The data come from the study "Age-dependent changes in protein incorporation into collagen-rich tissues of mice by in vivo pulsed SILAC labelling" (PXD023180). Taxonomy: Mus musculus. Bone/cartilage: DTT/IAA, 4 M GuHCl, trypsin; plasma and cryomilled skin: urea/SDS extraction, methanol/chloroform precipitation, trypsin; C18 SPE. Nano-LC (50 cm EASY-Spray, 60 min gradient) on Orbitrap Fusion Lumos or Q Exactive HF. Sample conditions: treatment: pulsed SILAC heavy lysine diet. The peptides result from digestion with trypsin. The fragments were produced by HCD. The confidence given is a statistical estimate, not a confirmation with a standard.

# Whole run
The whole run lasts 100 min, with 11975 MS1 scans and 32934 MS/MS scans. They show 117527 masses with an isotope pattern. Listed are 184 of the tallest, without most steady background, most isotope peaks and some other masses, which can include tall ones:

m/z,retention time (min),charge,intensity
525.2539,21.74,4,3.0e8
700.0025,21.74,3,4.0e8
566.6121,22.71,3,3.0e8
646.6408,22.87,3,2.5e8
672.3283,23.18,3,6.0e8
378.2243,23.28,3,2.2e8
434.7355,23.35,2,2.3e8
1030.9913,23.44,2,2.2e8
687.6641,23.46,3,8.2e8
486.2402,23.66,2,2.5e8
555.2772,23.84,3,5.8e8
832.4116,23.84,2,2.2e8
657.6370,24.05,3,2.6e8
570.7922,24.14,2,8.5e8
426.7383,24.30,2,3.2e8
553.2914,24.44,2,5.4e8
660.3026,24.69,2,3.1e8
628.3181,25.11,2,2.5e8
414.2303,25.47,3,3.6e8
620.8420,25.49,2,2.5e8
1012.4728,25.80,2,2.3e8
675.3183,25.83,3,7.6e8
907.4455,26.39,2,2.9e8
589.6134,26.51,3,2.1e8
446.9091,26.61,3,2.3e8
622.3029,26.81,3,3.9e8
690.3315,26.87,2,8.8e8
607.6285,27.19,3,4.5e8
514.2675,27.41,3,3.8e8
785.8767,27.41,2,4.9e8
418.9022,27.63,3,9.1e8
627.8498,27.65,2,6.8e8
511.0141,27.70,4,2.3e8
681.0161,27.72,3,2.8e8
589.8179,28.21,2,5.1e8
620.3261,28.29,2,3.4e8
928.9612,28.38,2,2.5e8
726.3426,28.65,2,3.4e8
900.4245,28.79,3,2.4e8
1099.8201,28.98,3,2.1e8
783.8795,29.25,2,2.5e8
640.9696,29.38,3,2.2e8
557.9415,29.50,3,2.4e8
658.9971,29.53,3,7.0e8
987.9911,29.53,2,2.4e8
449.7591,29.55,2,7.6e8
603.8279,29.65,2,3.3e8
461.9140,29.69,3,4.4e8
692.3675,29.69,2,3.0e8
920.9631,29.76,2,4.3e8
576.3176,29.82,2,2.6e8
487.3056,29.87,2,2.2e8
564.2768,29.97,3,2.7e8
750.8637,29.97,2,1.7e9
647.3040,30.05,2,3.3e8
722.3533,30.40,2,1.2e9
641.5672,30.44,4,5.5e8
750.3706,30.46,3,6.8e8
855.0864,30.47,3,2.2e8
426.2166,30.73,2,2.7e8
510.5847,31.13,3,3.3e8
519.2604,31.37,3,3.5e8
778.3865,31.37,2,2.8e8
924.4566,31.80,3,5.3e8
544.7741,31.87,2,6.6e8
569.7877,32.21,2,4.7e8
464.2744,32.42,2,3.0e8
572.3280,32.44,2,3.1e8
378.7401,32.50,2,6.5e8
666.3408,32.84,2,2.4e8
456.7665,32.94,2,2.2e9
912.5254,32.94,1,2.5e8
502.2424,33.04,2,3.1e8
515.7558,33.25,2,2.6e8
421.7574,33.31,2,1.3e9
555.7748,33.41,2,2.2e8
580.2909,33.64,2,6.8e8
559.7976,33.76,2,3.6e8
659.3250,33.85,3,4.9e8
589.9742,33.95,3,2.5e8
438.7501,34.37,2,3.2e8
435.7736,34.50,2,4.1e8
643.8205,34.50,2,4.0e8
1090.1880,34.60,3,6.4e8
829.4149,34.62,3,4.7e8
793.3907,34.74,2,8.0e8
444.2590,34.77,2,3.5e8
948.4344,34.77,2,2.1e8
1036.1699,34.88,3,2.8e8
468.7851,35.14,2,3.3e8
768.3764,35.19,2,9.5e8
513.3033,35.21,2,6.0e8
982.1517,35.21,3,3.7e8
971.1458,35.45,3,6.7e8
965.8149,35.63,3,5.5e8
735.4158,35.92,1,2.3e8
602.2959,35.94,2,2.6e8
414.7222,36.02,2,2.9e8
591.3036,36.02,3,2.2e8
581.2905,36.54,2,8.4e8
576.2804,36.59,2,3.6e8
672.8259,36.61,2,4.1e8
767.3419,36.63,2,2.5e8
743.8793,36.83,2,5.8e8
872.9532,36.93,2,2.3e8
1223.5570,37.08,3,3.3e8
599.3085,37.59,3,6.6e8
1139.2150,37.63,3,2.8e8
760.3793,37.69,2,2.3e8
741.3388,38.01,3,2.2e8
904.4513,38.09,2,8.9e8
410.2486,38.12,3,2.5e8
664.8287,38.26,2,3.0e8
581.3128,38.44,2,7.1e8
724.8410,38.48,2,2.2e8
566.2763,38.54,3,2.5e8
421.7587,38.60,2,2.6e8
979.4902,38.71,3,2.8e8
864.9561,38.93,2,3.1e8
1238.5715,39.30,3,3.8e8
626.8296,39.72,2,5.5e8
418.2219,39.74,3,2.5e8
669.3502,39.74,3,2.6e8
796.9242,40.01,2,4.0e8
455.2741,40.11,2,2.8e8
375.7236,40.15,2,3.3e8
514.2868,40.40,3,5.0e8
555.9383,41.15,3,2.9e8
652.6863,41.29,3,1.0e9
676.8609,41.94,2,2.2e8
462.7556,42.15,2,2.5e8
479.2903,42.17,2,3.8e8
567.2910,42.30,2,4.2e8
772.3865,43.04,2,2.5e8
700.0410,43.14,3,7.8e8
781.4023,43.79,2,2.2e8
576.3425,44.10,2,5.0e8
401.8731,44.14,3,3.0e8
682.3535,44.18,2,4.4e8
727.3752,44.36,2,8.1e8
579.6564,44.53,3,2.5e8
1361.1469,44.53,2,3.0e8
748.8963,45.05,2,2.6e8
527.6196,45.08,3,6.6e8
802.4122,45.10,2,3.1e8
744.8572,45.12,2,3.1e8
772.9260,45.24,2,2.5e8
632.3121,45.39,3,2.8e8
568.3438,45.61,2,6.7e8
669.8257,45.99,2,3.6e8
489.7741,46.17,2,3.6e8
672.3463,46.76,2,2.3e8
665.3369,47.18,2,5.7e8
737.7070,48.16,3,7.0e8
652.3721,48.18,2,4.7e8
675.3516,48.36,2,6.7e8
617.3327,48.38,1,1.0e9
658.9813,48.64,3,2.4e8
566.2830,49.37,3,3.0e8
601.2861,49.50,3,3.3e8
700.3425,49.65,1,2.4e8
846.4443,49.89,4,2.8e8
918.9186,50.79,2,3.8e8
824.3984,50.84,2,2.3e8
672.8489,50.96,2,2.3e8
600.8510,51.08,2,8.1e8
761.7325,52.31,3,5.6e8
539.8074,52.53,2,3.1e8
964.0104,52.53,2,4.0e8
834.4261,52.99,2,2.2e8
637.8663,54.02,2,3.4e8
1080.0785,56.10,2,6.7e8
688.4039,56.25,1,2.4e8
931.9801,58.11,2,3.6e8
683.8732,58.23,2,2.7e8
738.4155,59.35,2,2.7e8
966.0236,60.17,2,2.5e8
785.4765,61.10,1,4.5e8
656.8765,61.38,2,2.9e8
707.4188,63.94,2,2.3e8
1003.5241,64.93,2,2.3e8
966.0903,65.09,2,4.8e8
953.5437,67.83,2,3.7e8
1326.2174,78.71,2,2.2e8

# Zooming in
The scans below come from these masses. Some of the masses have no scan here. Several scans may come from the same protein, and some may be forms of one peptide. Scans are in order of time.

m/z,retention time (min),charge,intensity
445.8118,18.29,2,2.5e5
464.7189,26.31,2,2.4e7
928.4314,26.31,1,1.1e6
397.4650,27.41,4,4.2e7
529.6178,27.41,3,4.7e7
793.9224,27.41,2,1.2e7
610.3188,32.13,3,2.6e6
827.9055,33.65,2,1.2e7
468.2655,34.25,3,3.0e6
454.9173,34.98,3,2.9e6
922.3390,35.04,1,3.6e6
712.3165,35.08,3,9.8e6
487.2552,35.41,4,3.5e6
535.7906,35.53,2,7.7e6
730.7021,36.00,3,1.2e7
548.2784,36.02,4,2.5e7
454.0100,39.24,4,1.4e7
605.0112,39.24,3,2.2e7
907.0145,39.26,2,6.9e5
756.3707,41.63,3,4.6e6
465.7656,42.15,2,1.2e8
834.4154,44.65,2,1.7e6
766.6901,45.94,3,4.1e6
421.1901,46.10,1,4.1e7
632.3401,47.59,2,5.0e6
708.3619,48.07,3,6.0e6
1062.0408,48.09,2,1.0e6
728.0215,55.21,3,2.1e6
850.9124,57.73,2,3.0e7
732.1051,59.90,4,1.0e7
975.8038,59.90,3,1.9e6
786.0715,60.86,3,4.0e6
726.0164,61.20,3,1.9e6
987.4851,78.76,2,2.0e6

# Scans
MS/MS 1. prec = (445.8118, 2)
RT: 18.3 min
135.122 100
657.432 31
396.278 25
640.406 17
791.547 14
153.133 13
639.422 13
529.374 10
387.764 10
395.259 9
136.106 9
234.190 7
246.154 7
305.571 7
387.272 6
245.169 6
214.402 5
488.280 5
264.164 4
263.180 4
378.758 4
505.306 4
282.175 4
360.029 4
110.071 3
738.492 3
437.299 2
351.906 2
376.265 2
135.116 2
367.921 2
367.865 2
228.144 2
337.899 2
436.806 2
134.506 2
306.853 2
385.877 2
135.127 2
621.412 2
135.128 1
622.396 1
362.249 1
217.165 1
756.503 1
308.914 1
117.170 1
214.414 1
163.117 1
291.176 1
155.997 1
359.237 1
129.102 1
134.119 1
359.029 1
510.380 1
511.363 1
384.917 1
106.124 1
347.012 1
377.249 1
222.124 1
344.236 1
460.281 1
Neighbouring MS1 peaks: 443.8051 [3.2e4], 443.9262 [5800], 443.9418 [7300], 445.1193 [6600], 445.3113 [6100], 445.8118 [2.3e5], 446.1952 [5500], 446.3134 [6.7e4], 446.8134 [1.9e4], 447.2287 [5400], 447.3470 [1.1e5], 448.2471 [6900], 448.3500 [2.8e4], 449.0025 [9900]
What each peak is:
153.133  y1 +K[Label:13C(6)]
282.175  y2 +E
395.259  y3 +L
529.374  y4 +K[Label:13C(6)]
657.432  y5 +Q
791.547  y6 +K[Label:13C(6)]
396.278  y6++
234.190  b2 +VK[Label:13C(6)]
362.249  b3 +Q
738.492  b6 +K[Label:13C(6)]LE
135.122  y1-H2O
136.106  y1-NH3
264.164  y2-H2O
377.249  y3-H2O
511.363  y4-H2O
639.422  y5-H2O
640.406  y5-NH3
387.272  y6-H2O++
387.764  y6-NH3++
217.165  b2-NH3
344.236  b3-H2O
436.806  precursor-H2O++
437.299  precursor-NH3++
263.180  K[Label:13C(6)]Q internal
376.265  QK[Label:13C(6)]L internal
505.306  QK[Label:13C(6)]LE internal
510.380  K[Label:13C(6)]QK[Label:13C(6)]L internal
Proposed sequence: VK[Label:13C(6)]QK[Label:13C(6)]LEK[Label:13C(6)]
Assignment confidence: near certain, 99%
From: Myosin-1 (Myh1, Q5SX40) (or a close relative)

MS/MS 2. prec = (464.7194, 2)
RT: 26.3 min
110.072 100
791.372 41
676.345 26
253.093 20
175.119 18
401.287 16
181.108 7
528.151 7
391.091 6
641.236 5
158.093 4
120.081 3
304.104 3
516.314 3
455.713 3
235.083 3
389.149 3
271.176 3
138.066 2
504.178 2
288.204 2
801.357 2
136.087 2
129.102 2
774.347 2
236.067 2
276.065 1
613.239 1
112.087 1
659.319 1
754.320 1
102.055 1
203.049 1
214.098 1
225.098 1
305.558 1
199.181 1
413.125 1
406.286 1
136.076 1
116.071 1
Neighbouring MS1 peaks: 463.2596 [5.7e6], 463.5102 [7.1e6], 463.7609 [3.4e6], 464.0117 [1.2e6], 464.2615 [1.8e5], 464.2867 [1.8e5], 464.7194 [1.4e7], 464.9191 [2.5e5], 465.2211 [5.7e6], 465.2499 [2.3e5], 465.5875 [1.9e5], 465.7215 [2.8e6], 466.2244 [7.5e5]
What each peak is:
175.119  y1 +R
288.204  y2 +L
401.287  y3 +L
516.314  y4 +D
676.345  y5 +C[Carbamidomethyl]
791.372  y6 +D
253.093  b2 +HD
413.125  b3 +C[Carbamidomethyl]
528.151  b4 +D
641.236  b5 +L
754.320  b6 +L
158.093  y1-NH3
271.176  y2-NH3
659.319  y5-NH3
774.347  y6-NH3
235.083  b2-H2O
225.098  a2
613.239  a5
455.713  precursor-H2O++
276.065  DC[Carbamidomethyl] internal
389.149  C[Carbamidomethyl]DL internal
391.091  DC[Carbamidomethyl]D internal
504.178  DC[Carbamidomethyl]DL internal
110.072  imm. H
112.087  imm. R-NH3
Proposed sequence: HDC[Carbamidomethyl]DLLR
Assignment confidence: near certain, 99%
From: Myosin-1 (Myh1, Q5SX40) (or a close relative)

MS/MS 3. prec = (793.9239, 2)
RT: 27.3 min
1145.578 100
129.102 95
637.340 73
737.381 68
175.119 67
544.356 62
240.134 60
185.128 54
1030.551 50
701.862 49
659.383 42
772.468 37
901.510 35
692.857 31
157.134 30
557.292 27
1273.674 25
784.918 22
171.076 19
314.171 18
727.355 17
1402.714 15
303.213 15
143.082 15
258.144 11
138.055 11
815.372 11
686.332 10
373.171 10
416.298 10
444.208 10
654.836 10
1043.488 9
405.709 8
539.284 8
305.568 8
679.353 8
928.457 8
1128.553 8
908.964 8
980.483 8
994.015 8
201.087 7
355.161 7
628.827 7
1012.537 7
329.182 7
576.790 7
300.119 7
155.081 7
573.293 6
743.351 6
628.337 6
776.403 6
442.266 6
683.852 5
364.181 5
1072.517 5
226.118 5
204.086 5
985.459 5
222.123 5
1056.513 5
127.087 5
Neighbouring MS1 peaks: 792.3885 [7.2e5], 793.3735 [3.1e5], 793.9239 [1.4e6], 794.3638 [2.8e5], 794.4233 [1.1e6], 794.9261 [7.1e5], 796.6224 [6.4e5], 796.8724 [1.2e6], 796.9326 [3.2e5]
What each peak is:
175.119  y1 +R
303.213  y2 +K
416.298  y3 +L
544.356  y4 +Q
659.383  y5 +D
772.468  y6 +I
901.510  y7 +E
1030.551  y8 +E
1145.578  y9 +D
573.293  y9++
1273.674  y10 +K
637.340  y10++
1402.714  y11 +E
701.862  y11++
737.381  y12++ +A
185.128  b2 +IA
314.171  b3 +E
442.266  b4 +K
557.292  b5 +D
686.332  b6 +E
815.372  b7 +E
928.457  b8 +I
1043.488  b9 +D
1012.537  y8-H2O
1128.553  y9-NH3
628.337  y10-H2O++
628.827  y10-NH3++
692.857  y11-H2O++
539.284  b5-H2O
157.134  a2
784.918  precursor-H2O++
201.087  AE internal
240.134  EK-H2O internal
258.144  EK internal
329.182  AEK internal
355.161  EKD-H2O internal
373.171  EKD internal
444.208  AEKD internal
Proposed sequence: IAEKDEEIDQLKR
Assignment confidence: near certain, 99%
From: Myosin-1 (Myh1, Q5SX40) (or a close relative)

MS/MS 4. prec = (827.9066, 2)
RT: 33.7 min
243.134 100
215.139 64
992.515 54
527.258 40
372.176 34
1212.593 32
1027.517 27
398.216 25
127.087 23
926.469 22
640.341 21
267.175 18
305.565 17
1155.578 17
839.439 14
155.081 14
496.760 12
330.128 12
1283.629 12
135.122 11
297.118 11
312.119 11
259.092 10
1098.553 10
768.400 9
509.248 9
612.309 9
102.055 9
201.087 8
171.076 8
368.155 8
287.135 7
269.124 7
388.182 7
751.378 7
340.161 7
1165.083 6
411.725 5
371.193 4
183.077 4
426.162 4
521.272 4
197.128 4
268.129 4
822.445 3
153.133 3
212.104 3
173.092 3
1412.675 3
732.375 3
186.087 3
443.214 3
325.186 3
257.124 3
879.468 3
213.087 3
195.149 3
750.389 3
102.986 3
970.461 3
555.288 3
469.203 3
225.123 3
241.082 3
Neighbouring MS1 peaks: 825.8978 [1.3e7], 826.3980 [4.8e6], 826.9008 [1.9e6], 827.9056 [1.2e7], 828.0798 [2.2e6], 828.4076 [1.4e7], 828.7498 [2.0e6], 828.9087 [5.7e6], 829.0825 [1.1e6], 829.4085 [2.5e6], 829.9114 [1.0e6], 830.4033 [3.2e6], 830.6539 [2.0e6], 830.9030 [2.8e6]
What each peak is:
153.133  y1 +K[Label:13C(6)]
267.175  y2 +N
398.216  y3 +M
527.258  y4 +E
640.341  y5 +I
768.400  y6 +Q
839.439  y7 +A
926.469  y8 +S
1027.517  y9 +T
1098.553  y10 +A
1155.578  y11 +G
1212.593  y12 +G
1283.629  y13 +A
1412.675  y14 +E
243.134  b2 +LE
372.176  b3 +E
443.214  b4 +A
135.122  y1-H2O
509.248  y4-H2O
750.389  y6-H2O
751.378  y6-NH3
225.123  b2-H2O
215.139  a2
155.081  AT-H2O internal
173.092  AT internal
183.077  EA-H2O internal
186.087  AGG internal
201.087  EA internal
241.082  EE-H2O internal
257.124  AGGA internal
259.092  EE internal
269.124  SAQ-H2O internal
287.135  SAQ internal
312.119  EEA-H2O internal
330.128  EEA internal
371.193  QIE internal
388.182  TSAQ internal
102.055  imm. E
Proposed sequence: LEEAGGATSAQIEMNK[Label:13C(6)]
Assignment confidence: near certain, 99%
From: Myosin-1 (Myh1, Q5SX40) (or a close relative)

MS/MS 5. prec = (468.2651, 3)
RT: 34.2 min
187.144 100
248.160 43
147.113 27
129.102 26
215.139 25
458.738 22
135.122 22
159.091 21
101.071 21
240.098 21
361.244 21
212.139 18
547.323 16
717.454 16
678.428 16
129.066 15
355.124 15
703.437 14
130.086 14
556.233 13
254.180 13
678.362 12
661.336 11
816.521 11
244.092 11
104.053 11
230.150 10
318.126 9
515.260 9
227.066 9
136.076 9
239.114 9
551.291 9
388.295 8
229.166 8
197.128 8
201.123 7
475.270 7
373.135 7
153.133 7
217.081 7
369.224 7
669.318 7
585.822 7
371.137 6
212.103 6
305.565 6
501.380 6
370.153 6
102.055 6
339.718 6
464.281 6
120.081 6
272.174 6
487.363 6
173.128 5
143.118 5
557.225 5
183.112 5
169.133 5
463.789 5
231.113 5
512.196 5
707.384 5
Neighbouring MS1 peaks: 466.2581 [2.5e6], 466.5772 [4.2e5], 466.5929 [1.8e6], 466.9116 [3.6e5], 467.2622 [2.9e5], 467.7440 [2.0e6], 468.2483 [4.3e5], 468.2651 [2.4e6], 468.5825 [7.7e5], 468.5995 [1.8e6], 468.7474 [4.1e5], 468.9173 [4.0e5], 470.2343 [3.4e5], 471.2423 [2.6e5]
What each peak is:
153.133  y1 +K[Label:13C(6)]
254.180  y2 +T
388.295  y3 +K[Label:13C(6)]
501.380  y4 +L
717.454  y6 +SE
816.521  y7 +V
215.139  b2 +TL
135.122  y1-H2O
463.789  y8-H2O++
464.281  y8-NH3++
585.822  y10-H2O++
197.128  b2-H2O
187.144  a2
355.124  EDQ-H2O internal
373.135  EDQ internal
101.071  imm. Q
102.055  imm. E
Proposed sequence: TLEDQVSELK[Label:13C(6)]TK[Label:13C(6)]
Assignment confidence: near certain, 99%
From: Myosin-1 (Myh1, Q5SX40)

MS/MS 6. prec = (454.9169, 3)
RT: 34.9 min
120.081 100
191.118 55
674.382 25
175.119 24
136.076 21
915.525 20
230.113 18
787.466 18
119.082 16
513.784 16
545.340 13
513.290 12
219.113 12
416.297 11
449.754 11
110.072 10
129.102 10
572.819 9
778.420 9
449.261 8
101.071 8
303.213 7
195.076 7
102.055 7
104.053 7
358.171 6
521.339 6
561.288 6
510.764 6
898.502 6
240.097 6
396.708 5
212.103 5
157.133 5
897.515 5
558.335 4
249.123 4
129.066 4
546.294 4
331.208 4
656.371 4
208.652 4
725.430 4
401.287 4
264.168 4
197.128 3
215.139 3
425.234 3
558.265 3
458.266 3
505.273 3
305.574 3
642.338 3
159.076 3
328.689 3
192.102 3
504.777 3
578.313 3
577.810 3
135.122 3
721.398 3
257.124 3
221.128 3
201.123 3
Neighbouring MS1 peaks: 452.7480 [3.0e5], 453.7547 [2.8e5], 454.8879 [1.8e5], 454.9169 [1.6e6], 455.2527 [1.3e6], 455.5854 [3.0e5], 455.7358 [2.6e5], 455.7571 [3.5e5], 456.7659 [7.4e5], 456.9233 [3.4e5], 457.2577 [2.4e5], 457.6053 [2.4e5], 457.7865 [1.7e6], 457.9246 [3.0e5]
What each peak is:
175.119  y1 +R
303.213  y2 +K
416.297  y3 +L
208.652  y3++
545.340  y4 +E
674.382  y5 +E
787.466  y6 +I
915.525  y7 +Q
458.266  y7++
572.819  y9++ +TQ
219.113  b2 +AF
264.168  y4-H2O++
656.371  y5-H2O
328.689  y5-H2O++
897.515  y7-H2O
898.502  y7-NH3
449.261  y7-H2O++
449.754  y7-NH3++
513.290  y8-H2O++
513.784  y8-NH3++
558.265  b5-H2O
191.118  a2
212.103  TQ-H2O internal
221.128  FT-CO internal
230.113  TQ internal
249.123  FT internal
257.124  QQ internal
358.171  TQQ internal
101.071  imm. Q
102.055  imm. E
120.081  imm. F
Proposed sequence: AFTQQIEELKR
Assignment confidence: near certain, 99%
From: Myosin-1 (Myh1, Q5SX40) (or a close relative)

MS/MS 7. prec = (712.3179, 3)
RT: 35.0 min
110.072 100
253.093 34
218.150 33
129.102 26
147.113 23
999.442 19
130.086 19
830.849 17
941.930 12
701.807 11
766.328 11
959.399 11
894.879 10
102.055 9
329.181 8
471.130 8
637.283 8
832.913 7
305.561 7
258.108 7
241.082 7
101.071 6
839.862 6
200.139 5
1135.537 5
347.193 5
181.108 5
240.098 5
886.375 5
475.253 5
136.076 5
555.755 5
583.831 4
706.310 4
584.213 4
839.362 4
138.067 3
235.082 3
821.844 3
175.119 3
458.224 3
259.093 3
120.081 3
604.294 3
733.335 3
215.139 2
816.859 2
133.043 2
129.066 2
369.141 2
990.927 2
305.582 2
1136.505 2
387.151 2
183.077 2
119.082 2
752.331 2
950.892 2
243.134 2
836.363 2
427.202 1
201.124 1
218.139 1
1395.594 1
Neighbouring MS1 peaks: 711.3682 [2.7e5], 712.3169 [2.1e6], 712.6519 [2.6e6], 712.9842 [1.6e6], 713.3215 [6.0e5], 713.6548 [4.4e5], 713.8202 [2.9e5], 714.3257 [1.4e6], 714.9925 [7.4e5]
What each peak is:
147.113  y1 +K
218.150  y2 +A
347.193  y3 +E
475.253  y4 +Q
604.294  y5 +E
733.335  y6 +E
832.913  y13++
941.930  y15++ +CD
999.442  y16++ +D
253.093  b2 +HD
471.130  b4 +CD
584.213  b5 +L
427.202  b7++ +LR
555.755  b9++ +EQ
637.283  b10++ +Y
701.807  b11++ +E
766.328  b12++ +E
830.849  b13++ +E
894.879  b14++ +Q
959.399  b15++ +E
129.102  y1-H2O
130.086  y1-NH3
200.139  y2-H2O
201.124  y2-NH3
329.181  y3-H2O
458.224  y4-NH3
990.927  y16-NH3++
235.082  b2-H2O
821.844  b13-H2O++
950.892  b15-NH3++
706.310  precursor-H2O+++
240.098  EQ-H2O internal
241.082  EE-H2O internal
258.108  EQ internal
259.093  EE internal
369.141  EEQ-H2O internal
387.151  EEQ internal
101.071  imm. Q
102.055  imm. E
110.072  imm. H
136.076  imm. Y
Proposed sequence: HDCDLLREQYEEEQEAK
Assignment confidence: near certain, 99%
From: Myosin-1 (Myh1, Q5SX40) (or a close relative)

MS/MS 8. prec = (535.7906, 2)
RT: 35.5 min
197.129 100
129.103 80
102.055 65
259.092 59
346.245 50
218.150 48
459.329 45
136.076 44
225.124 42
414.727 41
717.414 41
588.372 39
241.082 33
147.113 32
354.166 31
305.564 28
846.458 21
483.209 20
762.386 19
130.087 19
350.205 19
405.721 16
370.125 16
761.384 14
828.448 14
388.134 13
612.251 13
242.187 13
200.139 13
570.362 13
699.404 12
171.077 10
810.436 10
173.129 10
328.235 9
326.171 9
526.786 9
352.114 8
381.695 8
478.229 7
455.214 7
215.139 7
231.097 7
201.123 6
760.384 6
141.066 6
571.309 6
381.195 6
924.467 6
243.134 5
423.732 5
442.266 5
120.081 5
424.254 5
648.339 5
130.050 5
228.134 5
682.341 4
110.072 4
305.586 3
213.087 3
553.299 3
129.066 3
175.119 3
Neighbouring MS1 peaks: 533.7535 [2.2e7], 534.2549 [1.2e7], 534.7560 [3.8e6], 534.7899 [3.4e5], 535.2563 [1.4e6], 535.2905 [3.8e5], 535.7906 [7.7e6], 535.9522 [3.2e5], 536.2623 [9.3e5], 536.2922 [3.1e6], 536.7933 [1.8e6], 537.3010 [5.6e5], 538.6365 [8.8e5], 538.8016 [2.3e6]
What each peak is:
147.113  y1 +K
218.150  y2 +A
346.245  y3 +K
459.329  y4 +I
588.372  y5 +E
717.414  y6 +E
846.458  y7 +E
423.732  y7++
225.124  b2 +[Gln->pyro-Glu]-QL
354.166  b3 +E
483.209  b4 +E
612.251  b5 +E
924.467  b8 +IKA
129.103  y1-H2O
130.087  y1-NH3
200.139  y2-H2O
201.123  y2-NH3
328.235  y3-H2O
570.362  y5-H2O
699.404  y6-H2O
350.205  y6-H2O++
828.448  y7-H2O
414.727  y7-H2O++
197.129  a2
326.171  a3
455.214  a4
526.786  precursor-H2O++
215.139  LE-CO internal
231.097  EE-CO internal
241.082  EE-H2O internal
242.187  IK internal
243.134  LE internal
259.092  EE internal
370.125  EEE-H2O internal
388.134  EEE internal
442.266  EIKA internal
102.055  imm. E
Proposed sequence: [Gln->pyro-Glu]-QLEEEIKAK
Assignment confidence: near certain, 99%
From: Myosin-1 (Myh1, Q5SX40)

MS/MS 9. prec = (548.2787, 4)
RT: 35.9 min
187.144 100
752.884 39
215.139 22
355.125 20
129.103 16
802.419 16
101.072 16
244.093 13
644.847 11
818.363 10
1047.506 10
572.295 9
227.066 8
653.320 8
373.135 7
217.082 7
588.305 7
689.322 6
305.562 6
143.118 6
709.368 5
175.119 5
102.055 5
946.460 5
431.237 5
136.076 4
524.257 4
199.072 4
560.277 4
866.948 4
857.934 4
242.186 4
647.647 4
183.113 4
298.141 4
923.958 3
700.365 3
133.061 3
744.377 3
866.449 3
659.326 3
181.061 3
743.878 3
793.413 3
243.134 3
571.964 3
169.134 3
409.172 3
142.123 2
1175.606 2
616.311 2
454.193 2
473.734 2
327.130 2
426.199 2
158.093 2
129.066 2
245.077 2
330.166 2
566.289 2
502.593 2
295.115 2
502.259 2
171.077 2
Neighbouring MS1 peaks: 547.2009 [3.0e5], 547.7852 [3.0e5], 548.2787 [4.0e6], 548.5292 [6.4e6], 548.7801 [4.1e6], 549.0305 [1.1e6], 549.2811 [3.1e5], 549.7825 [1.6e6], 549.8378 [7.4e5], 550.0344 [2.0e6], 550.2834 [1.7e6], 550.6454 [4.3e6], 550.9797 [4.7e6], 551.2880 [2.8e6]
What each peak is:
175.119  y1 +R
431.237  y3 +QQ
560.277  y4 +E
689.322  y5 +E
818.363  y6 +E
946.460  y7 +K
473.734  y7++
1047.506  y8 +T
524.257  y8++
1175.606  y9 +K
588.305  y9++
644.847  y10++ +L
709.368  y11++ +E
752.884  y12++ +S
502.259  y12+++
802.419  y13++ +V
866.449  y14++ +Q
923.958  y15++ +D
616.311  y15+++
659.326  y16+++ +E
215.139  b2 +TL
572.295  b10++
158.093  y1-NH3
700.365  y11-H2O++
743.878  y12-H2O++
744.377  y12-NH3++
793.413  y13-H2O++
857.934  y14-NH3++
187.144  a2
199.072  SE-H2O internal
217.082  SE internal
227.066  ED-H2O internal
242.186  LK internal
243.134  LE internal
244.093  DQ internal
245.077  ED internal
330.166  SEL internal
355.125  EDQ-H2O internal
373.135  EDQ internal
101.072  imm. Q
102.055  imm. E
502.593  y12+++ isotope
866.948  y14++ isotope
Proposed sequence: TLEDQVSELKTKEEEQQR
Assignment confidence: near certain, 99%
From: Myosin-1 (Myh1, Q5SX40)

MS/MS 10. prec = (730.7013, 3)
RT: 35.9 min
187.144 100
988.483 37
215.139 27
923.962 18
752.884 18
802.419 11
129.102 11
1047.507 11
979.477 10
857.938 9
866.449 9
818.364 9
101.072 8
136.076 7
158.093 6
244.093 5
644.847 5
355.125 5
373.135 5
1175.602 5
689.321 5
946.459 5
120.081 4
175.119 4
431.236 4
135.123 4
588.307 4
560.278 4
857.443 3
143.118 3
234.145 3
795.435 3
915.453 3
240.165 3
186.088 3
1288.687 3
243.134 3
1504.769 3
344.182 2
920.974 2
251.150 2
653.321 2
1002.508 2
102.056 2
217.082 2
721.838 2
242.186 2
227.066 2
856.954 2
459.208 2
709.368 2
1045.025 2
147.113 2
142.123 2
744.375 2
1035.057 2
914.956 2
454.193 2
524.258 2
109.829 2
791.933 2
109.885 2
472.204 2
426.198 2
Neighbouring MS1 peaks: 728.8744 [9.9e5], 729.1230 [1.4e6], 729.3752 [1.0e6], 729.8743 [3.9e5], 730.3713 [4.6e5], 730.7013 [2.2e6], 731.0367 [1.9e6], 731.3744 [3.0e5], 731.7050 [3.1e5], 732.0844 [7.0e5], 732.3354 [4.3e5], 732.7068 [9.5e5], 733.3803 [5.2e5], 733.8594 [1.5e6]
Same neutral mass as scan 9, at another charge and at about the same time. Shared peaks include scan 9's y9, y9++, y10++, y11++, y12++, y13++, y14++ and y15++.
What each peak is:
175.119  y1 +R
431.236  y3 +QQ
560.278  y4 +E
689.321  y5 +E
818.364  y6 +E
946.459  y7 +K
1047.507  y8 +T
524.258  y8++
1175.602  y9 +K
588.307  y9++
1288.687  y10 +L
644.847  y10++
709.368  y11++ +E
1504.769  y12 +S
752.884  y12++
802.419  y13++ +V
866.449  y14++ +Q
923.962  y15++ +D
988.483  y16++ +E
1045.025  y17++ +L
215.139  b2 +TL
344.182  b3 +E
459.208  b4 +D
158.093  y1-NH3
744.375  y12-NH3++
857.443  y14-H2O++
857.938  y14-NH3++
914.956  y15-H2O++
915.453  y15-NH3++
979.477  y16-H2O++
187.144  a2
217.082  SE internal
242.186  LK internal
243.134  LE internal
244.093  DQ internal
355.125  EDQ-H2O internal
373.135  EDQ internal
472.204  EDQV internal
101.072  imm. Q
102.056  imm. E
Proposed sequence: TLEDQVSELKTKEEEQQR
Assignment confidence: near certain, 99%
From: Myosin-1 (Myh1, Q5SX40)

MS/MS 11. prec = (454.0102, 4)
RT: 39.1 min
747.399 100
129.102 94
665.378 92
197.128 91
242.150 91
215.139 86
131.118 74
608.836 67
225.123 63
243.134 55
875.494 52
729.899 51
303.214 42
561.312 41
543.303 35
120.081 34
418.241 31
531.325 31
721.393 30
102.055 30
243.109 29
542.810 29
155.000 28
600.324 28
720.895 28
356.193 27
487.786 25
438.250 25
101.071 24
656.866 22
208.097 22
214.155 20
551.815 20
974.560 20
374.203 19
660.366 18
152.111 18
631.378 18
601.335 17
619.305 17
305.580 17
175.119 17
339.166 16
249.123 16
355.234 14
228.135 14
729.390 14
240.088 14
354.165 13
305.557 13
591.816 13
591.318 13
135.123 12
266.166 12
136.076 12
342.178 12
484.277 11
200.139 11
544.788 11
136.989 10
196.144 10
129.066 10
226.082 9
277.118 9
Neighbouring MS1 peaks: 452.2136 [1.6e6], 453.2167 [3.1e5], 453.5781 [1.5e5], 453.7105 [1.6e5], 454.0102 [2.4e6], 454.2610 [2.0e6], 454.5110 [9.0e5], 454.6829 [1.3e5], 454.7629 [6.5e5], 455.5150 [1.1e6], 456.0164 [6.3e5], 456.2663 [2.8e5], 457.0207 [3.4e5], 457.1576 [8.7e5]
What each peak is:
303.214  y2 +RK
152.111  y2++
418.241  y3 +D
531.325  y4 +I
266.166  y4++
660.366  y5 +E
747.399  y6 +S
374.203  y6++
875.494  y7 +K
438.250  y7++
974.560  y8 +V
487.786  y8++
551.815  y9++ +Q
608.836  y10++ +N
665.378  y11++ +L
729.899  y12++ +E
242.150  b2 +IQ
355.234  b3 +L
484.277  b4 +E
129.102  y1-H2O
729.390  y6-H2O
542.810  y9-H2O++
543.303  y9-NH3++
600.324  y10-NH3++
656.866  y11-NH3++
720.895  y12-H2O++
721.393  y12-NH3++
225.123  b2-NH3
214.155  a2
200.139  LN-CO internal
215.139  LE-CO internal
228.135  LN internal
243.109  NQ internal
243.134  LE internal
342.178  NQV internal
356.193  LNQ internal
101.071  imm. Q
102.055  imm. E
Proposed sequence: IQLELNQVKSEIDRK
Assignment confidence: near certain, 99%
From: Myosin-1 (Myh1, Q5SX40) (or a close relative)

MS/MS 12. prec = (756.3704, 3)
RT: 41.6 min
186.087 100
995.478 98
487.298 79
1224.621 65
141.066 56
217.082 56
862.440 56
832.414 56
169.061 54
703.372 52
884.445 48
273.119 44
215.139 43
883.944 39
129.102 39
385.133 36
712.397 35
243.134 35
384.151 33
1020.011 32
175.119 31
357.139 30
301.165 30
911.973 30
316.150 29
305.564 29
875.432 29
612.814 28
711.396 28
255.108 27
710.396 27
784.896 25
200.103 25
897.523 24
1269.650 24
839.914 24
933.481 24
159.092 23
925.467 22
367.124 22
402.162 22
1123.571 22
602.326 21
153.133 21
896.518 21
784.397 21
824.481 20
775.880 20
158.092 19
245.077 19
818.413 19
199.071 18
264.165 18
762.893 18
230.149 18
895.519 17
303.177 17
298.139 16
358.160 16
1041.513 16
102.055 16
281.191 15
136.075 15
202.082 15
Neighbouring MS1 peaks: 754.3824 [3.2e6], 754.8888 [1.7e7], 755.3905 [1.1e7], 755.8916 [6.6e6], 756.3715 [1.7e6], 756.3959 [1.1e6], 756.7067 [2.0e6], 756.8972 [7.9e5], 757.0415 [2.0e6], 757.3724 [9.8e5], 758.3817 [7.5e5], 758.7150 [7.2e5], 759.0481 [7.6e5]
What each peak is:
175.119  y1 +R
303.177  y2 +Q
487.298  y4 +AI
602.326  y5 +D
703.372  y6 +T
832.414  y7 +E
995.478  y8 +Y
1123.571  y9 +K
1224.621  y10 +T
612.814  y10++
784.397  y12++ +WR[Deamidated]
883.944  y14++ +AQ
933.481  y15++ +V
1041.513  y17++ +SE
186.087  b2 +AN
273.119  b3 +S
402.162  b4 +E
775.880  y12-NH3++
839.914  y13-NH3++
875.432  y14-NH3++
169.061  b2-NH3
255.108  b3-H2O
384.151  b4-H2O
385.133  b4-NH3
158.092  a2
199.071  SE-H2O internal
200.103  AQ internal
202.082  NS internal
217.082  SE internal
230.149  TK internal
298.139  SEV-H2O internal
316.150  SEV internal
102.055  imm. E
136.075  imm. Y
159.092  imm. W
784.896  y12++ isotope
884.445  y14++ isotope
Proposed sequence: ANSEVAQWR[Deamidated]TKYETDAIQR
Assignment confidence: very likely, 90%
From: Myosin-1 (Myh1, Q5SX40) (or a close relative)

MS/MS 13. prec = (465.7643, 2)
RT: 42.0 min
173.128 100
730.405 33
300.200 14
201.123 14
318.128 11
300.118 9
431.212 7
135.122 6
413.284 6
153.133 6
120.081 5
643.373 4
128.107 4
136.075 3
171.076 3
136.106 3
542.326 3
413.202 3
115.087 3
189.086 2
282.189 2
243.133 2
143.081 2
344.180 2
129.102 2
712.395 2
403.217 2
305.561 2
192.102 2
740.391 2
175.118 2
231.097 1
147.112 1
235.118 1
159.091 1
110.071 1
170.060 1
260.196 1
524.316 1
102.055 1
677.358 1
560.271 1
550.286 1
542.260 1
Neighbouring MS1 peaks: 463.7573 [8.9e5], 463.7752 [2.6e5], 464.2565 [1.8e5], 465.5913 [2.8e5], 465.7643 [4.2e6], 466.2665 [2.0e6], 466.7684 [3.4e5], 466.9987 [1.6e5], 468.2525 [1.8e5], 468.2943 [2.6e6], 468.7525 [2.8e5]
What each peak is:
153.133  y1 +K[Label:13C(6)]
300.200  y2 +F
413.284  y3 +L
542.326  y4 +E
643.373  y5 +T
730.405  y6 +S
201.123  b2 +SL
135.122  y1-H2O
136.106  y1-NH3
282.189  y2-H2O
524.316  y4-H2O
712.395  y6-H2O
173.128  a2
171.076  ST-H2O internal
189.086  ST internal
231.097  TE internal
243.133  EL internal
300.118  STE-H2O internal
318.128  STE internal
344.180  TEL internal
431.212  LSTE internal
102.055  imm. E
120.081  imm. F
Proposed sequence: SLSTELFK[Label:13C(6)]
Assignment confidence: toss-up, 50%
Next best: SLSTEIFK[Label:13C(6)] - toss-up, 50%
These differ only by I and L, which have the same mass.
From: Myosin-1 (Myh1, Q5SX40) (or a close relative)

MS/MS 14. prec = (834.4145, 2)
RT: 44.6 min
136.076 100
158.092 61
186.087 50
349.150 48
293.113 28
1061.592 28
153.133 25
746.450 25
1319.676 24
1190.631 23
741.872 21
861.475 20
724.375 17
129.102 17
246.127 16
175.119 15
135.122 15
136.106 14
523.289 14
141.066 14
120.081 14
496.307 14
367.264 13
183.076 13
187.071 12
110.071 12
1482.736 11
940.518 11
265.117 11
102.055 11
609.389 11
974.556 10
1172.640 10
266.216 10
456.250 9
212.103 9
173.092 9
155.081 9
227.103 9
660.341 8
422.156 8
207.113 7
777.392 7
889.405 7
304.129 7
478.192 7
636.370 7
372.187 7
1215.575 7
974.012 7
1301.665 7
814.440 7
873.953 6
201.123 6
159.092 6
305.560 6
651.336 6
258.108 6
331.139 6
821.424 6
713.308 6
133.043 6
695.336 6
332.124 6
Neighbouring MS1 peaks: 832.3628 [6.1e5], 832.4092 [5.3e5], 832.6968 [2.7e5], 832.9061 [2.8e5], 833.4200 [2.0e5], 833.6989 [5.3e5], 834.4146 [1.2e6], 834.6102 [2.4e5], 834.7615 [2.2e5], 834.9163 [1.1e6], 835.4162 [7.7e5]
What each peak is:
153.133  y1 +K[Label:13C(6)]
266.216  y2 +L
367.264  y3 +T
496.307  y4 +E
609.389  y5 +L
746.450  y6 +H
861.475  y7 +D
974.556  y8 +L
1061.592  y9 +S
1190.631  y10 +E
1319.676  y11 +E
660.341  y11++
1482.736  y12 +Y
741.872  y12++
777.392  y13++ +A
186.087  b2 +NA
349.150  b3 +Y
478.192  b4 +E
135.122  y1-H2O
136.106  y1-NH3
1301.665  y11-H2O
651.336  y11-H2O++
331.139  b3-H2O
332.124  b3-NH3
158.092  a2
201.123  SL internal
265.117  YE-CO internal
293.113  YE internal
422.156  YEE internal
102.055  imm. E
110.071  imm. H
136.076  imm. Y
Proposed sequence: NAYEESLDHLETLK[Label:13C(6)]
Assignment confidence: near certain, 99%
From: Myosin-1 (Myh1, Q5SX40)

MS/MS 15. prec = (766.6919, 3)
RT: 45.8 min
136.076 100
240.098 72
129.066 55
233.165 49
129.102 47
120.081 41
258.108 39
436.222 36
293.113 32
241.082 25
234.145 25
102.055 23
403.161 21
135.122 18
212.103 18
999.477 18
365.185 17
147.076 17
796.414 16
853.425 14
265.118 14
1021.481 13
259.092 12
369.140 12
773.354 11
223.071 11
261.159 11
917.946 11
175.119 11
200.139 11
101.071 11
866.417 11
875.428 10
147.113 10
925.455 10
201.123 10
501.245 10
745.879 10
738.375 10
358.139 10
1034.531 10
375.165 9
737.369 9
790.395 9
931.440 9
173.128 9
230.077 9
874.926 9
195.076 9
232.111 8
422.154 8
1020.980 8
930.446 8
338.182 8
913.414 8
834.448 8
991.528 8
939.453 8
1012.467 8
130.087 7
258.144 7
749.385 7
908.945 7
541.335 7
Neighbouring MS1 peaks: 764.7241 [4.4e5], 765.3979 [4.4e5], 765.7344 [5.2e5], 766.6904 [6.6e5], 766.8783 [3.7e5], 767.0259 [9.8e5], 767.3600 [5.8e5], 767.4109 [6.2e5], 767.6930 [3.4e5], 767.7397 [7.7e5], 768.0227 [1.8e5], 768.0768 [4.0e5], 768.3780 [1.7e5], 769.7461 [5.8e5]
What each peak is:
147.113  y1 +K
234.145  y2 +S
365.185  y3 +M
436.222  y4 +A
834.448  y7 +LQR[Deamidated]
1034.531  y9 +AE
745.879  y13++
874.926  y15++ +EE
939.453  y16++ +E
1020.980  y17++ +Y
258.108  b2 +EQ
129.102  y1-H2O
130.087  y1-NH3
737.369  y13-NH3++
866.417  y15-NH3++
930.446  y16-H2O++
1012.467  y17-NH3++
240.098  b2-H2O
241.082  b2-NH3
403.161  b3-H2O
102.055  a1
200.139  AK internal
259.092  EE internal
265.118  YE-CO internal
293.113  YE internal
422.154  YEE internal
101.071  imm. Q
136.076  imm. Y
875.428  y15++ isotope
1021.481  y17++ isotope
Proposed sequence: EQYEEEQEAKAELQR[Deamidated]AMSK
Assignment confidence: very likely, 90%
From: Myosin-1 (Myh1, Q5SX40) (or a close relative)

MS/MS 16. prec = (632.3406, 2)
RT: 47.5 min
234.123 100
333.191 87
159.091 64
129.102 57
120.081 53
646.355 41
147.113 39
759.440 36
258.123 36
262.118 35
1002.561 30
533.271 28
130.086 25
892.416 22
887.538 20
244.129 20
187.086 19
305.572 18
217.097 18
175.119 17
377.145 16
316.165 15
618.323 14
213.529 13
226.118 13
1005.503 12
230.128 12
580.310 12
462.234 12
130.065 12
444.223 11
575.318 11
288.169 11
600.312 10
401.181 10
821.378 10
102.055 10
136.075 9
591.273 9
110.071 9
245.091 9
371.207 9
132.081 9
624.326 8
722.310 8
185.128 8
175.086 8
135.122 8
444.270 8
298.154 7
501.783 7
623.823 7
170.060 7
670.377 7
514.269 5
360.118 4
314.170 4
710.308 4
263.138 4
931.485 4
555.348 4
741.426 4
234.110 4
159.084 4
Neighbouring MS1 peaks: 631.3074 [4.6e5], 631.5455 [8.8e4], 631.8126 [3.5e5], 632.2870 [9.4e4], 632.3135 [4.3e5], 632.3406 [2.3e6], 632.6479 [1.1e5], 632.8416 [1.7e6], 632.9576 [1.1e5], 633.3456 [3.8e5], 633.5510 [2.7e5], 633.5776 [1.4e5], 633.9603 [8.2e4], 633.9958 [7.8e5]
What each peak is:
147.113  y1 +K
333.191  y2 +W
462.234  y3 +E
533.271  y4 +A
646.355  y5 +L
759.440  y6 +I
887.538  y7 +K
444.270  y7++
1002.561  y8 +D
501.783  y8++
575.318  y9++ +F
262.118  b2 +NF
377.145  b3 +D
618.323  b5 +KI
931.485  b8 +LAE
129.102  y1-H2O
130.086  y1-NH3
316.165  y2-NH3
444.223  y3-H2O
741.426  y6-H2O
245.091  b2-NH3
360.118  b3-NH3
600.312  b5-H2O
234.123  a2
623.823  precursor-NH3++
185.128  LA internal
244.129  DK internal
314.170  LAE internal
102.055  imm. E
120.081  imm. F
159.091  imm. W
624.326  precursor-NH3++ isotope
Proposed sequence: NFDKILAEWK
Assignment confidence: near certain, 99%
From: Myosin-1 (Myh1, Q5SX40) (or a close relative)

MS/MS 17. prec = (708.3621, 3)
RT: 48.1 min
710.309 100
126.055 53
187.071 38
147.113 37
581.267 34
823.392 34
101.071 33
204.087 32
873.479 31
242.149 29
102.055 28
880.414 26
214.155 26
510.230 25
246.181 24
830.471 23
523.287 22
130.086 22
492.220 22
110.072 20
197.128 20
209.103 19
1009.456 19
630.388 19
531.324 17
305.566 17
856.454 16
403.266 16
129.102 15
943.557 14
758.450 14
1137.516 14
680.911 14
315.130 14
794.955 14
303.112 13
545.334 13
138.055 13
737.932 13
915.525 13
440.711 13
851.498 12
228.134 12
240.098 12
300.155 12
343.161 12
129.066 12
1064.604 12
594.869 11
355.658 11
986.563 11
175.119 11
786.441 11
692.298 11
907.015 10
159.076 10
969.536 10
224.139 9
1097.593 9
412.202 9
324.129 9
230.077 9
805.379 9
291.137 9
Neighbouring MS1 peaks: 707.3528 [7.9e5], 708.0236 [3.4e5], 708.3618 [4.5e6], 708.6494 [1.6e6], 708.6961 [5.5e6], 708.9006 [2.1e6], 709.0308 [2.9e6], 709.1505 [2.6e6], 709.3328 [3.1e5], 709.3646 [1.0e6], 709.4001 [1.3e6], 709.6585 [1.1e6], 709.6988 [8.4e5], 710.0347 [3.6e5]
What each peak is:
147.113  y1 +K
246.181  y2 +V
403.266  y3 +R[Deamidated]
531.324  y4 +Q
758.450  y6 +NL
873.479  y7 +D
986.563  y8 +I
209.103  b2 +HA
324.129  b3 +D
510.230  b5 +SV
581.267  b6 +A
291.137  b6++
710.309  b7 +E
355.658  b7++
823.392  b8 +L
412.202  b8++
880.414  b9 +G
440.711  b9++
1009.456  b10 +E
1137.516  b11 +Q
129.102  y1-H2O
130.086  y1-NH3
856.454  y7-NH3
969.536  y8-NH3
1097.593  y9-NH3
492.220  b5-H2O
692.298  b7-H2O
805.379  b8-H2O
159.076  AD-CO internal
187.071  AD internal
214.155  QI-CO internal
228.134  NL internal
230.077  DN internal
242.149  QI internal
300.155  VAE internal
315.130  GEQ internal
343.161  IDN internal
101.071  imm. Q
102.055  imm. E
110.072  imm. H
Proposed sequence: HADSVAELGEQIDNLQR[Deamidated]VK
Assignment confidence: very likely, 90%
From: Myosin-1 (Myh1, Q5SX40) (or a close relative)

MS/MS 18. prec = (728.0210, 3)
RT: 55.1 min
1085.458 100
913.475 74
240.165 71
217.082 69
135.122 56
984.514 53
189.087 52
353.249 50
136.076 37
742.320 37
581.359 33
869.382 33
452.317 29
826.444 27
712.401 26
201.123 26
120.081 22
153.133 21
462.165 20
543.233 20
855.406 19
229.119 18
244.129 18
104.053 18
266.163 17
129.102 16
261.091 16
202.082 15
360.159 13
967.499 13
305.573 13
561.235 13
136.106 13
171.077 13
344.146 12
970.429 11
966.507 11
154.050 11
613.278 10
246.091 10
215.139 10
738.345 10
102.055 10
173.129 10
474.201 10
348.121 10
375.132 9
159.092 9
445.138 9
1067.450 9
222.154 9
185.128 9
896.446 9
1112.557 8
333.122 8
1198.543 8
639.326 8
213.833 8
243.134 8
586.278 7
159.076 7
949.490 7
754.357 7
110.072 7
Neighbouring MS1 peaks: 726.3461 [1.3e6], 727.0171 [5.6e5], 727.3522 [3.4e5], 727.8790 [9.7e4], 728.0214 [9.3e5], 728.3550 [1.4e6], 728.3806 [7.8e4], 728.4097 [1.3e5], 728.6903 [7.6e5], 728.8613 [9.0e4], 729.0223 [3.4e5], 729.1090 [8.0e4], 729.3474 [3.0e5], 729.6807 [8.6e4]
What each peak is:
153.133  y1 +K[Label:13C(6)]
240.165  y2 +S
353.249  y3 +I
452.317  y4 +V
581.359  y5 +E
712.401  y6 +M
826.444  y7 +N
913.475  y8 +S
984.514  y9 +A
217.082  b2 +SE
348.121  b3 +M
613.278  b5 +K[Label:13C(6)]M
742.320  b6 +E
855.406  b7 +I
970.429  b8 +D
1085.458  b9 +D
543.233  b9++
1198.543  b10 +L
135.122  y1-H2O
136.106  y1-NH3
222.154  y2-H2O
896.446  y8-NH3
966.507  y9-H2O
1067.450  b9-H2O
189.087  a2
159.076  AS internal
173.129  IS-CO internal
185.128  LA internal
201.123  IS internal
202.082  SN internal
215.139  EI-CO internal
229.119  ID internal
243.134  EI internal
246.091  NM internal
261.091  EM internal
266.163  MK[Label:13C(6)] internal
333.122  SNM internal
344.146  IDD internal
360.159  MEV internal
375.132  NME internal
462.165  SNME internal
474.201  NMEV internal
102.055  imm. E
104.053  imm. M
Proposed sequence: SEMK[Label:13C(6)]MEIDDLASNMEVISK[Label:13C(6)]
Assignment confidence: near certain, 99%
From: Myosin-1 (Myh1, Q5SX40)

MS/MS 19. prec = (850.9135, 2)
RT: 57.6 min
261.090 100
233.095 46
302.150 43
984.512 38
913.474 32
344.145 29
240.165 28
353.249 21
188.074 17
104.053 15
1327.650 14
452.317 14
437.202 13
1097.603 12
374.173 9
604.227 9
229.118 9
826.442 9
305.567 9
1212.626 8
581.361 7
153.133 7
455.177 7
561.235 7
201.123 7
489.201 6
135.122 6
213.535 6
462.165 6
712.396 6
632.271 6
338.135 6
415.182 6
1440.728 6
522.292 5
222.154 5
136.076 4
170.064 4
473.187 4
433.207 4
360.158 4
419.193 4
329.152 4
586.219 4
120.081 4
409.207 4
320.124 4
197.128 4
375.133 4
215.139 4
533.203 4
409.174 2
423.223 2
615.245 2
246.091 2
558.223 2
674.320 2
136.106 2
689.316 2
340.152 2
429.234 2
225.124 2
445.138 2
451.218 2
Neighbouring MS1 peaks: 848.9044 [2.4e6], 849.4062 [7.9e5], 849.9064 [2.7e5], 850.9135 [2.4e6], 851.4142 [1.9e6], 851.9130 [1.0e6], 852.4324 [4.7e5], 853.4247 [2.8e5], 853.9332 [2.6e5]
Against scan 18, the neutral mass is about 481.23 Da lighter. Shared peaks include that scan's y2, y3, y4, y5, y6, y7, y8 and y9. Moved by the same mass: that scan's b6 to 261.090 (b2 here), b7 to 374.173 (b3 here), b8 to 489.201 (b4 here), b9 to 604.227 (b5 here).
What each peak is:
153.133  y1 +K[Label:13C(6)]
240.165  y2 +S
353.249  y3 +I
452.317  y4 +V
581.361  y5 +E
712.396  y6 +M
826.442  y7 +N
913.474  y8 +S
984.512  y9 +A
1097.603  y10 +L
1212.626  y11 +D
1327.650  y12 +D
1440.728  y13 +I
261.090  b2 +ME
374.173  b3 +I
489.201  b4 +D
604.227  b5 +D
135.122  y1-H2O
136.106  y1-NH3
222.154  y2-H2O
586.219  b5-H2O
233.095  a2
201.123  IS internal
229.118  ID internal
246.091  NM internal
344.145  IDD internal
360.158  MEV internal
375.133  NME internal
415.182  DDLA internal
429.234  EVIS internal
462.165  SNME internal
473.187  EIDD internal
104.053  imm. M
Proposed sequence: MEIDDLASNMEVISK[Label:13C(6)]
Assignment confidence: near certain, 99%
From: Myosin-1 (Myh1, Q5SX40)

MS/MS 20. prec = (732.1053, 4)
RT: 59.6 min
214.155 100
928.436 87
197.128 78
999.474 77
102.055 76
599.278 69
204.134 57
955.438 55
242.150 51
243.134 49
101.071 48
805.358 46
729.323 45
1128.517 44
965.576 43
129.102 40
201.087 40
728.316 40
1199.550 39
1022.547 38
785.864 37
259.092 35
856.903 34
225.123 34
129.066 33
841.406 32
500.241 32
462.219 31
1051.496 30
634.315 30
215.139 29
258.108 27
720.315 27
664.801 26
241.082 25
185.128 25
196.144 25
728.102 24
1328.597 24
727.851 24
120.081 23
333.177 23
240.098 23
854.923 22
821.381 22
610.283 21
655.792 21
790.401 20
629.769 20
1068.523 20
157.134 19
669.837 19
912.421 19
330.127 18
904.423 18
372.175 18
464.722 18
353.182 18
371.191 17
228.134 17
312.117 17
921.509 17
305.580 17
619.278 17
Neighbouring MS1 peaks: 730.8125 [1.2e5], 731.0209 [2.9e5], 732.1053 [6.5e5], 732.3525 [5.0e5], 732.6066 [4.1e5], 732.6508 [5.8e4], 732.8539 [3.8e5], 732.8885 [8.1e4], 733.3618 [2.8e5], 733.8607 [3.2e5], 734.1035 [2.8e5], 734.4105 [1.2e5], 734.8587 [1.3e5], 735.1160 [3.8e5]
What each peak is:
204.134  y2 +GK
333.177  y3 +E
462.219  y4 +E
599.278  y5 +H
728.316  y6 +E
841.406  y7 +L
928.436  y8 +S
464.722  y8++
999.474  y9 +A
500.241  y9++
1128.517  y10 +E
1199.550  y11 +A
1328.597  y12 +E
664.801  y12++
729.323  y13++ +E
785.864  y14++ +L
821.381  y15++ +A
856.903  y16++ +A
242.150  b2 +QI
371.191  b3 +E
129.102  y1-H2O
655.792  y12-H2O++
720.315  y13-H2O++
912.421  y17-NH3++
225.123  b2-NH3
353.182  b3-H2O
610.283  b5-H2O
955.438  b8-NH3
1068.523  b9-NH3
634.315  b11-NH3++
790.401  b14-H2O++
854.923  b15-H2O++
101.071  a1
214.155  a2
727.851  precursor-NH3++++
157.134  AL-CO internal
185.128  AL internal
201.087  EA internal
215.139  IE-CO internal
240.098  EQ-H2O internal
241.082  EE-H2O internal
243.134  IE internal
258.108  EQ internal
259.092  EE internal
312.117  EEA-H2O internal
330.127  EEA internal
372.175  LEE internal
102.055  imm. E
728.102  precursor-NH3++++ isotope
Proposed sequence: QIEQEKSELQAALEEAEASLEHEEGK
Assignment confidence: near certain, 99%
From: Myosin-1 (Myh1, Q5SX40)

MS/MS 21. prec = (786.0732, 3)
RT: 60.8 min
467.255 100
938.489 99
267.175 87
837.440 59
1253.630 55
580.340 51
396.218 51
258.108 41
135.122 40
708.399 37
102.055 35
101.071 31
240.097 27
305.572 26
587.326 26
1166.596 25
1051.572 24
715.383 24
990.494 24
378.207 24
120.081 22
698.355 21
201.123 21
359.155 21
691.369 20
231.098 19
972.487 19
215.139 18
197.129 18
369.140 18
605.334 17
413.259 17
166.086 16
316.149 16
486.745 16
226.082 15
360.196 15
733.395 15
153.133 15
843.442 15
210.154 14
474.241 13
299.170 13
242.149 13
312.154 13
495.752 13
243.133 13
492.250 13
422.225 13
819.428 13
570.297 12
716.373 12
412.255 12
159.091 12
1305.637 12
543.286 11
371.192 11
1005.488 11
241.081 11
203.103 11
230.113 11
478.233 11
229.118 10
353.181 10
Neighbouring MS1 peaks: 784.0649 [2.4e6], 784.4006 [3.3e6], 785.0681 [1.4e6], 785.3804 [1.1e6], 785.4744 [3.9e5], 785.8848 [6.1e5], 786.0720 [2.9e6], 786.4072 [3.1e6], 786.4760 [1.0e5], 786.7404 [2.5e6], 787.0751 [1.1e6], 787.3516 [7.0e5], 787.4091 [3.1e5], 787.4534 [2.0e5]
What each peak is:
153.133  y1 +K[Label:13C(6)]
210.154  y2 +G
267.175  y3 +G
396.218  y4 +E
467.255  y5 +A
580.340  y6 +I
708.399  y7 +Q
837.440  y8 +E
938.489  y9 +T
1051.572  y10 +L
1166.596  y11 +D
1253.630  y12 +S
378.207  b3 +ENK[Label:13C(6)]
492.250  b4 +N
605.334  b5 +L
733.395  b6 +Q
990.494  b8 +QE
495.752  b8++
1305.637  b11 +ISD
135.122  y1-H2O
691.369  y7-NH3
819.428  y8-H2O
226.082  b2-H2O
360.196  b3-H2O
474.241  b4-H2O
587.326  b5-H2O
715.383  b6-H2O
716.373  b6-NH3
843.442  b7-H2O
422.225  b7-H2O++
972.487  b8-H2O
486.745  b8-H2O++
543.286  b9-H2O++
102.055  a1
197.129  LT-H2O internal
201.123  IS internal
203.103  TE-CO internal
215.139  LT internal
229.118  DL internal
230.113  QE-CO internal
231.098  TE internal
240.097  QE-H2O internal
242.149  LQ internal
243.133  EI internal
258.108  QE internal
316.149  ISD internal
353.181  QEI-H2O internal
359.155  TEQ internal
371.192  QEI internal
101.071  imm. Q
Proposed sequence: ENK[Label:13C(6)]NLQQEISDLTEQIAEGGK[Label:13C(6)]
Assignment confidence: near certain, 99%
From: Myosin-1 (Myh1, Q5SX40) (or a close relative)

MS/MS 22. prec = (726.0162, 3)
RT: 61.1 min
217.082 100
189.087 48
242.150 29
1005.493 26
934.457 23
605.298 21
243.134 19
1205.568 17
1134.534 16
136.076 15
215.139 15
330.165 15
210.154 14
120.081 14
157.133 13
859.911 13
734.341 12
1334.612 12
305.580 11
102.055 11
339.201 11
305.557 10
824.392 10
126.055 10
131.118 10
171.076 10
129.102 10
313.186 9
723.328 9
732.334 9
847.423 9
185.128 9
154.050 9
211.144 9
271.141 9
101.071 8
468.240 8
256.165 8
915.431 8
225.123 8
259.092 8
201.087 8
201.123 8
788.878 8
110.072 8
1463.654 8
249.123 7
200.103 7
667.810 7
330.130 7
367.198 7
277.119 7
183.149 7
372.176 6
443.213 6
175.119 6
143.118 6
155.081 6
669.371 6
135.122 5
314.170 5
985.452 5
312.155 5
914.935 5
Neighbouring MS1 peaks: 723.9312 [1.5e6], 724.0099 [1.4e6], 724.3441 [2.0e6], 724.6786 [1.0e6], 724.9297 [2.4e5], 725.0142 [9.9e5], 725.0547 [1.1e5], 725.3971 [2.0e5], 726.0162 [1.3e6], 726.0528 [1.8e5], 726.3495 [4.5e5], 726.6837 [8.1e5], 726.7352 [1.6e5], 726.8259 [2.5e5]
What each peak is:
210.154  y2 +GK[Label:13C(6)]
339.201  y3 +E
468.240  y4 +E
605.298  y5 +H
734.341  y6 +E
847.423  y7 +L
934.457  y8 +S
1005.493  y9 +A
1134.534  y10 +E
1205.568  y11 +A
1334.612  y12 +E
667.810  y12++
1463.654  y13 +E
732.334  y13++
788.878  y14++ +L
824.392  y15++ +A
859.911  y16++ +A
217.082  b2 +SE
330.165  b3 +L
135.122  y1-H2O
723.328  y13-H2O++
914.935  y17-H2O++
915.431  y17-NH3++
312.155  b3-H2O
189.087  a2
157.133  AL-CO internal
185.128  AL internal
200.103  QA internal
201.087  EA internal
201.123  SL internal
215.139  EL-CO internal
225.123  EL-H2O internal
242.150  LQ internal
243.134  EL internal
256.165  AAL internal
259.092  EE internal
271.141  QAA internal
313.186  LQA internal
314.170  ALE internal
330.130  EEA internal
372.176  LEE internal
443.213  ALEE internal
101.071  imm. Q
102.055  imm. E
110.072  imm. H
Proposed sequence: SELQAALEEAEASLEHEEGK[Label:13C(6)]
Assignment confidence: near certain, 99%
From: Myosin-1 (Myh1, Q5SX40)

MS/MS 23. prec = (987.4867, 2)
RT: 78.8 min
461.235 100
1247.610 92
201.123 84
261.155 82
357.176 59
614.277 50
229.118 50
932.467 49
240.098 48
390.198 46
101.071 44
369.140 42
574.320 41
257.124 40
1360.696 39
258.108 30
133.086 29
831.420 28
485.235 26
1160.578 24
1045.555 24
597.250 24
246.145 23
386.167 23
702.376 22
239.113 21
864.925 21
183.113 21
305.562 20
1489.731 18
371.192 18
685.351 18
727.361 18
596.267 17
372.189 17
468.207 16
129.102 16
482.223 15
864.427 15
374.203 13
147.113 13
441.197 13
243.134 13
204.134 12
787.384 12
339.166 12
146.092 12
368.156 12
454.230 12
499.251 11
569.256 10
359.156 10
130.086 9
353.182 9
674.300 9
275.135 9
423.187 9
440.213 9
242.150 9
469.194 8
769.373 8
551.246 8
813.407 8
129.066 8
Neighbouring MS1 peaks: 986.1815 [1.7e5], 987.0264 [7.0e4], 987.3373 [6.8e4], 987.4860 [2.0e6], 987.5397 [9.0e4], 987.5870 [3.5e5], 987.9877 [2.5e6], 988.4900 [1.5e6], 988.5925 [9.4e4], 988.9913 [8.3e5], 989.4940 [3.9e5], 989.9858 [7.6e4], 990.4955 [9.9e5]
What each peak is:
147.113  y1 +K
204.134  y2 +G
261.155  y3 +G
390.198  y4 +E
461.235  y5 +A
574.320  y6 +I
702.376  y7 +Q
831.420  y8 +E
932.467  y9 +T
1045.555  y10 +L
1160.578  y11 +D
1247.610  y12 +S
1360.696  y13 +I
1489.731  y14 +E
229.118  b2 +N[Deamidated]L
357.176  b3 +Q
485.235  b4 +Q
614.277  b5 +E
727.361  b6 +I
129.102  y1-H2O
130.086  y1-NH3
372.189  y4-H2O
685.351  y7-NH3
813.407  y8-H2O
864.427  y16-H2O++
864.925  y16-NH3++
339.166  b3-H2O
468.207  b4-NH3
596.267  b5-H2O
597.250  b5-NH3
201.123  a2
240.098  QE-H2O internal
242.150  LQ internal
243.134  EI internal
257.124  QQ internal
258.108  QE internal
353.182  QEI-H2O internal
359.156  TEQ internal
368.156  QQE-H2O internal
371.192  QEI internal
386.167  QQE internal
499.251  LQQE internal
101.071  imm. Q
Proposed sequence: N[Deamidated]LQQEISDLTEQIAEGGK
Assignment confidence: near certain, 98%
From: Myosin-1 (Myh1, Q5SX40) (or a close relative)

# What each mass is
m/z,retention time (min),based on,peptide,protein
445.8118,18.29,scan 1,VK[Label:13C(6)]QK[Label:13C(6)]LEK[Label:13C(6)],Myh1 (or a close relative)
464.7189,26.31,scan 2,HDC[Carbamidomethyl]DLLR,Myh1 (or a close relative)
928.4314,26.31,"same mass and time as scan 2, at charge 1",HDC[Carbamidomethyl]DLLR,Myh1 (or a close relative)
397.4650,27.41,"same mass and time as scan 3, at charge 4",IAEKDEEIDQLKR,Myh1 (or a close relative)
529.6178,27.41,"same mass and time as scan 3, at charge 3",IAEKDEEIDQLKR,Myh1 (or a close relative)
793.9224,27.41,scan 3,IAEKDEEIDQLKR,Myh1 (or a close relative)
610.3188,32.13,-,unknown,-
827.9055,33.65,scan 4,LEEAGGATSAQIEMNK[Label:13C(6)],Myh1 (or a close relative)
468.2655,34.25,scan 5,TLEDQVSELK[Label:13C(6)]TK[Label:13C(6)],Myh1
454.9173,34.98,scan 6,AFTQQIEELKR,Myh1 (or a close relative)
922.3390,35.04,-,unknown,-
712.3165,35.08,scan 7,HDCDLLREQYEEEQEAK,Myh1 (or a close relative)
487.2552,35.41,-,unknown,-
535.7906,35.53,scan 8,[Gln->pyro-Glu]-QLEEEIKAK,Myh1
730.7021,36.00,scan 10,TLEDQVSELKTKEEEQQR,Myh1
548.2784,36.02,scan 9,TLEDQVSELKTKEEEQQR,Myh1
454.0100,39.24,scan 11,IQLELNQVKSEIDRK,Myh1 (or a close relative)
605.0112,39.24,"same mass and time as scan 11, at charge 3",IQLELNQVKSEIDRK,Myh1 (or a close relative)
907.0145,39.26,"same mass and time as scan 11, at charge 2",IQLELNQVKSEIDRK,Myh1 (or a close relative)
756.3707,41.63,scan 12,ANSEVAQWR[Deamidated]TKYETDAIQR,Myh1 (or a close relative)
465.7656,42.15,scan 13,SLSTELFK[Label:13C(6)] (I or L uncertain),Myh1 (or a close relative)
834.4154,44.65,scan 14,NAYEESLDHLETLK[Label:13C(6)],Myh1
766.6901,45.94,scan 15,EQYEEEQEAKAELQR[Deamidated]AMSK,Myh1 (or a close relative)
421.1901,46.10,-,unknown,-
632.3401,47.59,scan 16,NFDKILAEWK,Myh1 (or a close relative)
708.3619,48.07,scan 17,HADSVAELGEQIDNLQR[Deamidated]VK,Myh1 (or a close relative)
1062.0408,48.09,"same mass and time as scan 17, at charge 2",HADSVAELGEQIDNLQR[Deamidated]VK,Myh1 (or a close relative)
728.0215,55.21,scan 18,SEMK[Label:13C(6)]MEIDDLASNMEVISK[Label:13C(6)],Myh1
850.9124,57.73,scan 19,MEIDDLASNMEVISK[Label:13C(6)],Myh1
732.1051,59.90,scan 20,QIEQEKSELQAALEEAEASLEHEEGK,Myh1
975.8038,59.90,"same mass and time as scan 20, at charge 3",QIEQEKSELQAALEEAEASLEHEEGK,Myh1
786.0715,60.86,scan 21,ENK[Label:13C(6)]NLQQEISDLTEQIAEGGK[Label:13C(6)],Myh1 (or a close relative)
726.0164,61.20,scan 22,SELQAALEEAEASLEHEEGK[Label:13C(6)],Myh1
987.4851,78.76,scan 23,N[Deamidated]LQQEISDLTEQIAEGGK,Myh1 (or a close relative)

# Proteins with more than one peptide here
- Scans 1, 2, 3, 4, 5, 6, 7, 8, 9, 10, 11, 12, 13, 14, 15, 16, 17, 18, 19, 20, 21, 22 and 23: 22 peptides of Myosin-1 (Myh1, Q5SX40). These scans cover residues 1157-1172, 1203-1226, 1229-1247, 1258-1275, 1314-1333, 1345-1389, 1455-1464, 1483-1490, 1493-1506, 1508-1528, 1539-1564 and 1568-1595 of its 1942 residues. 14 of the peptides could also come from a close relative.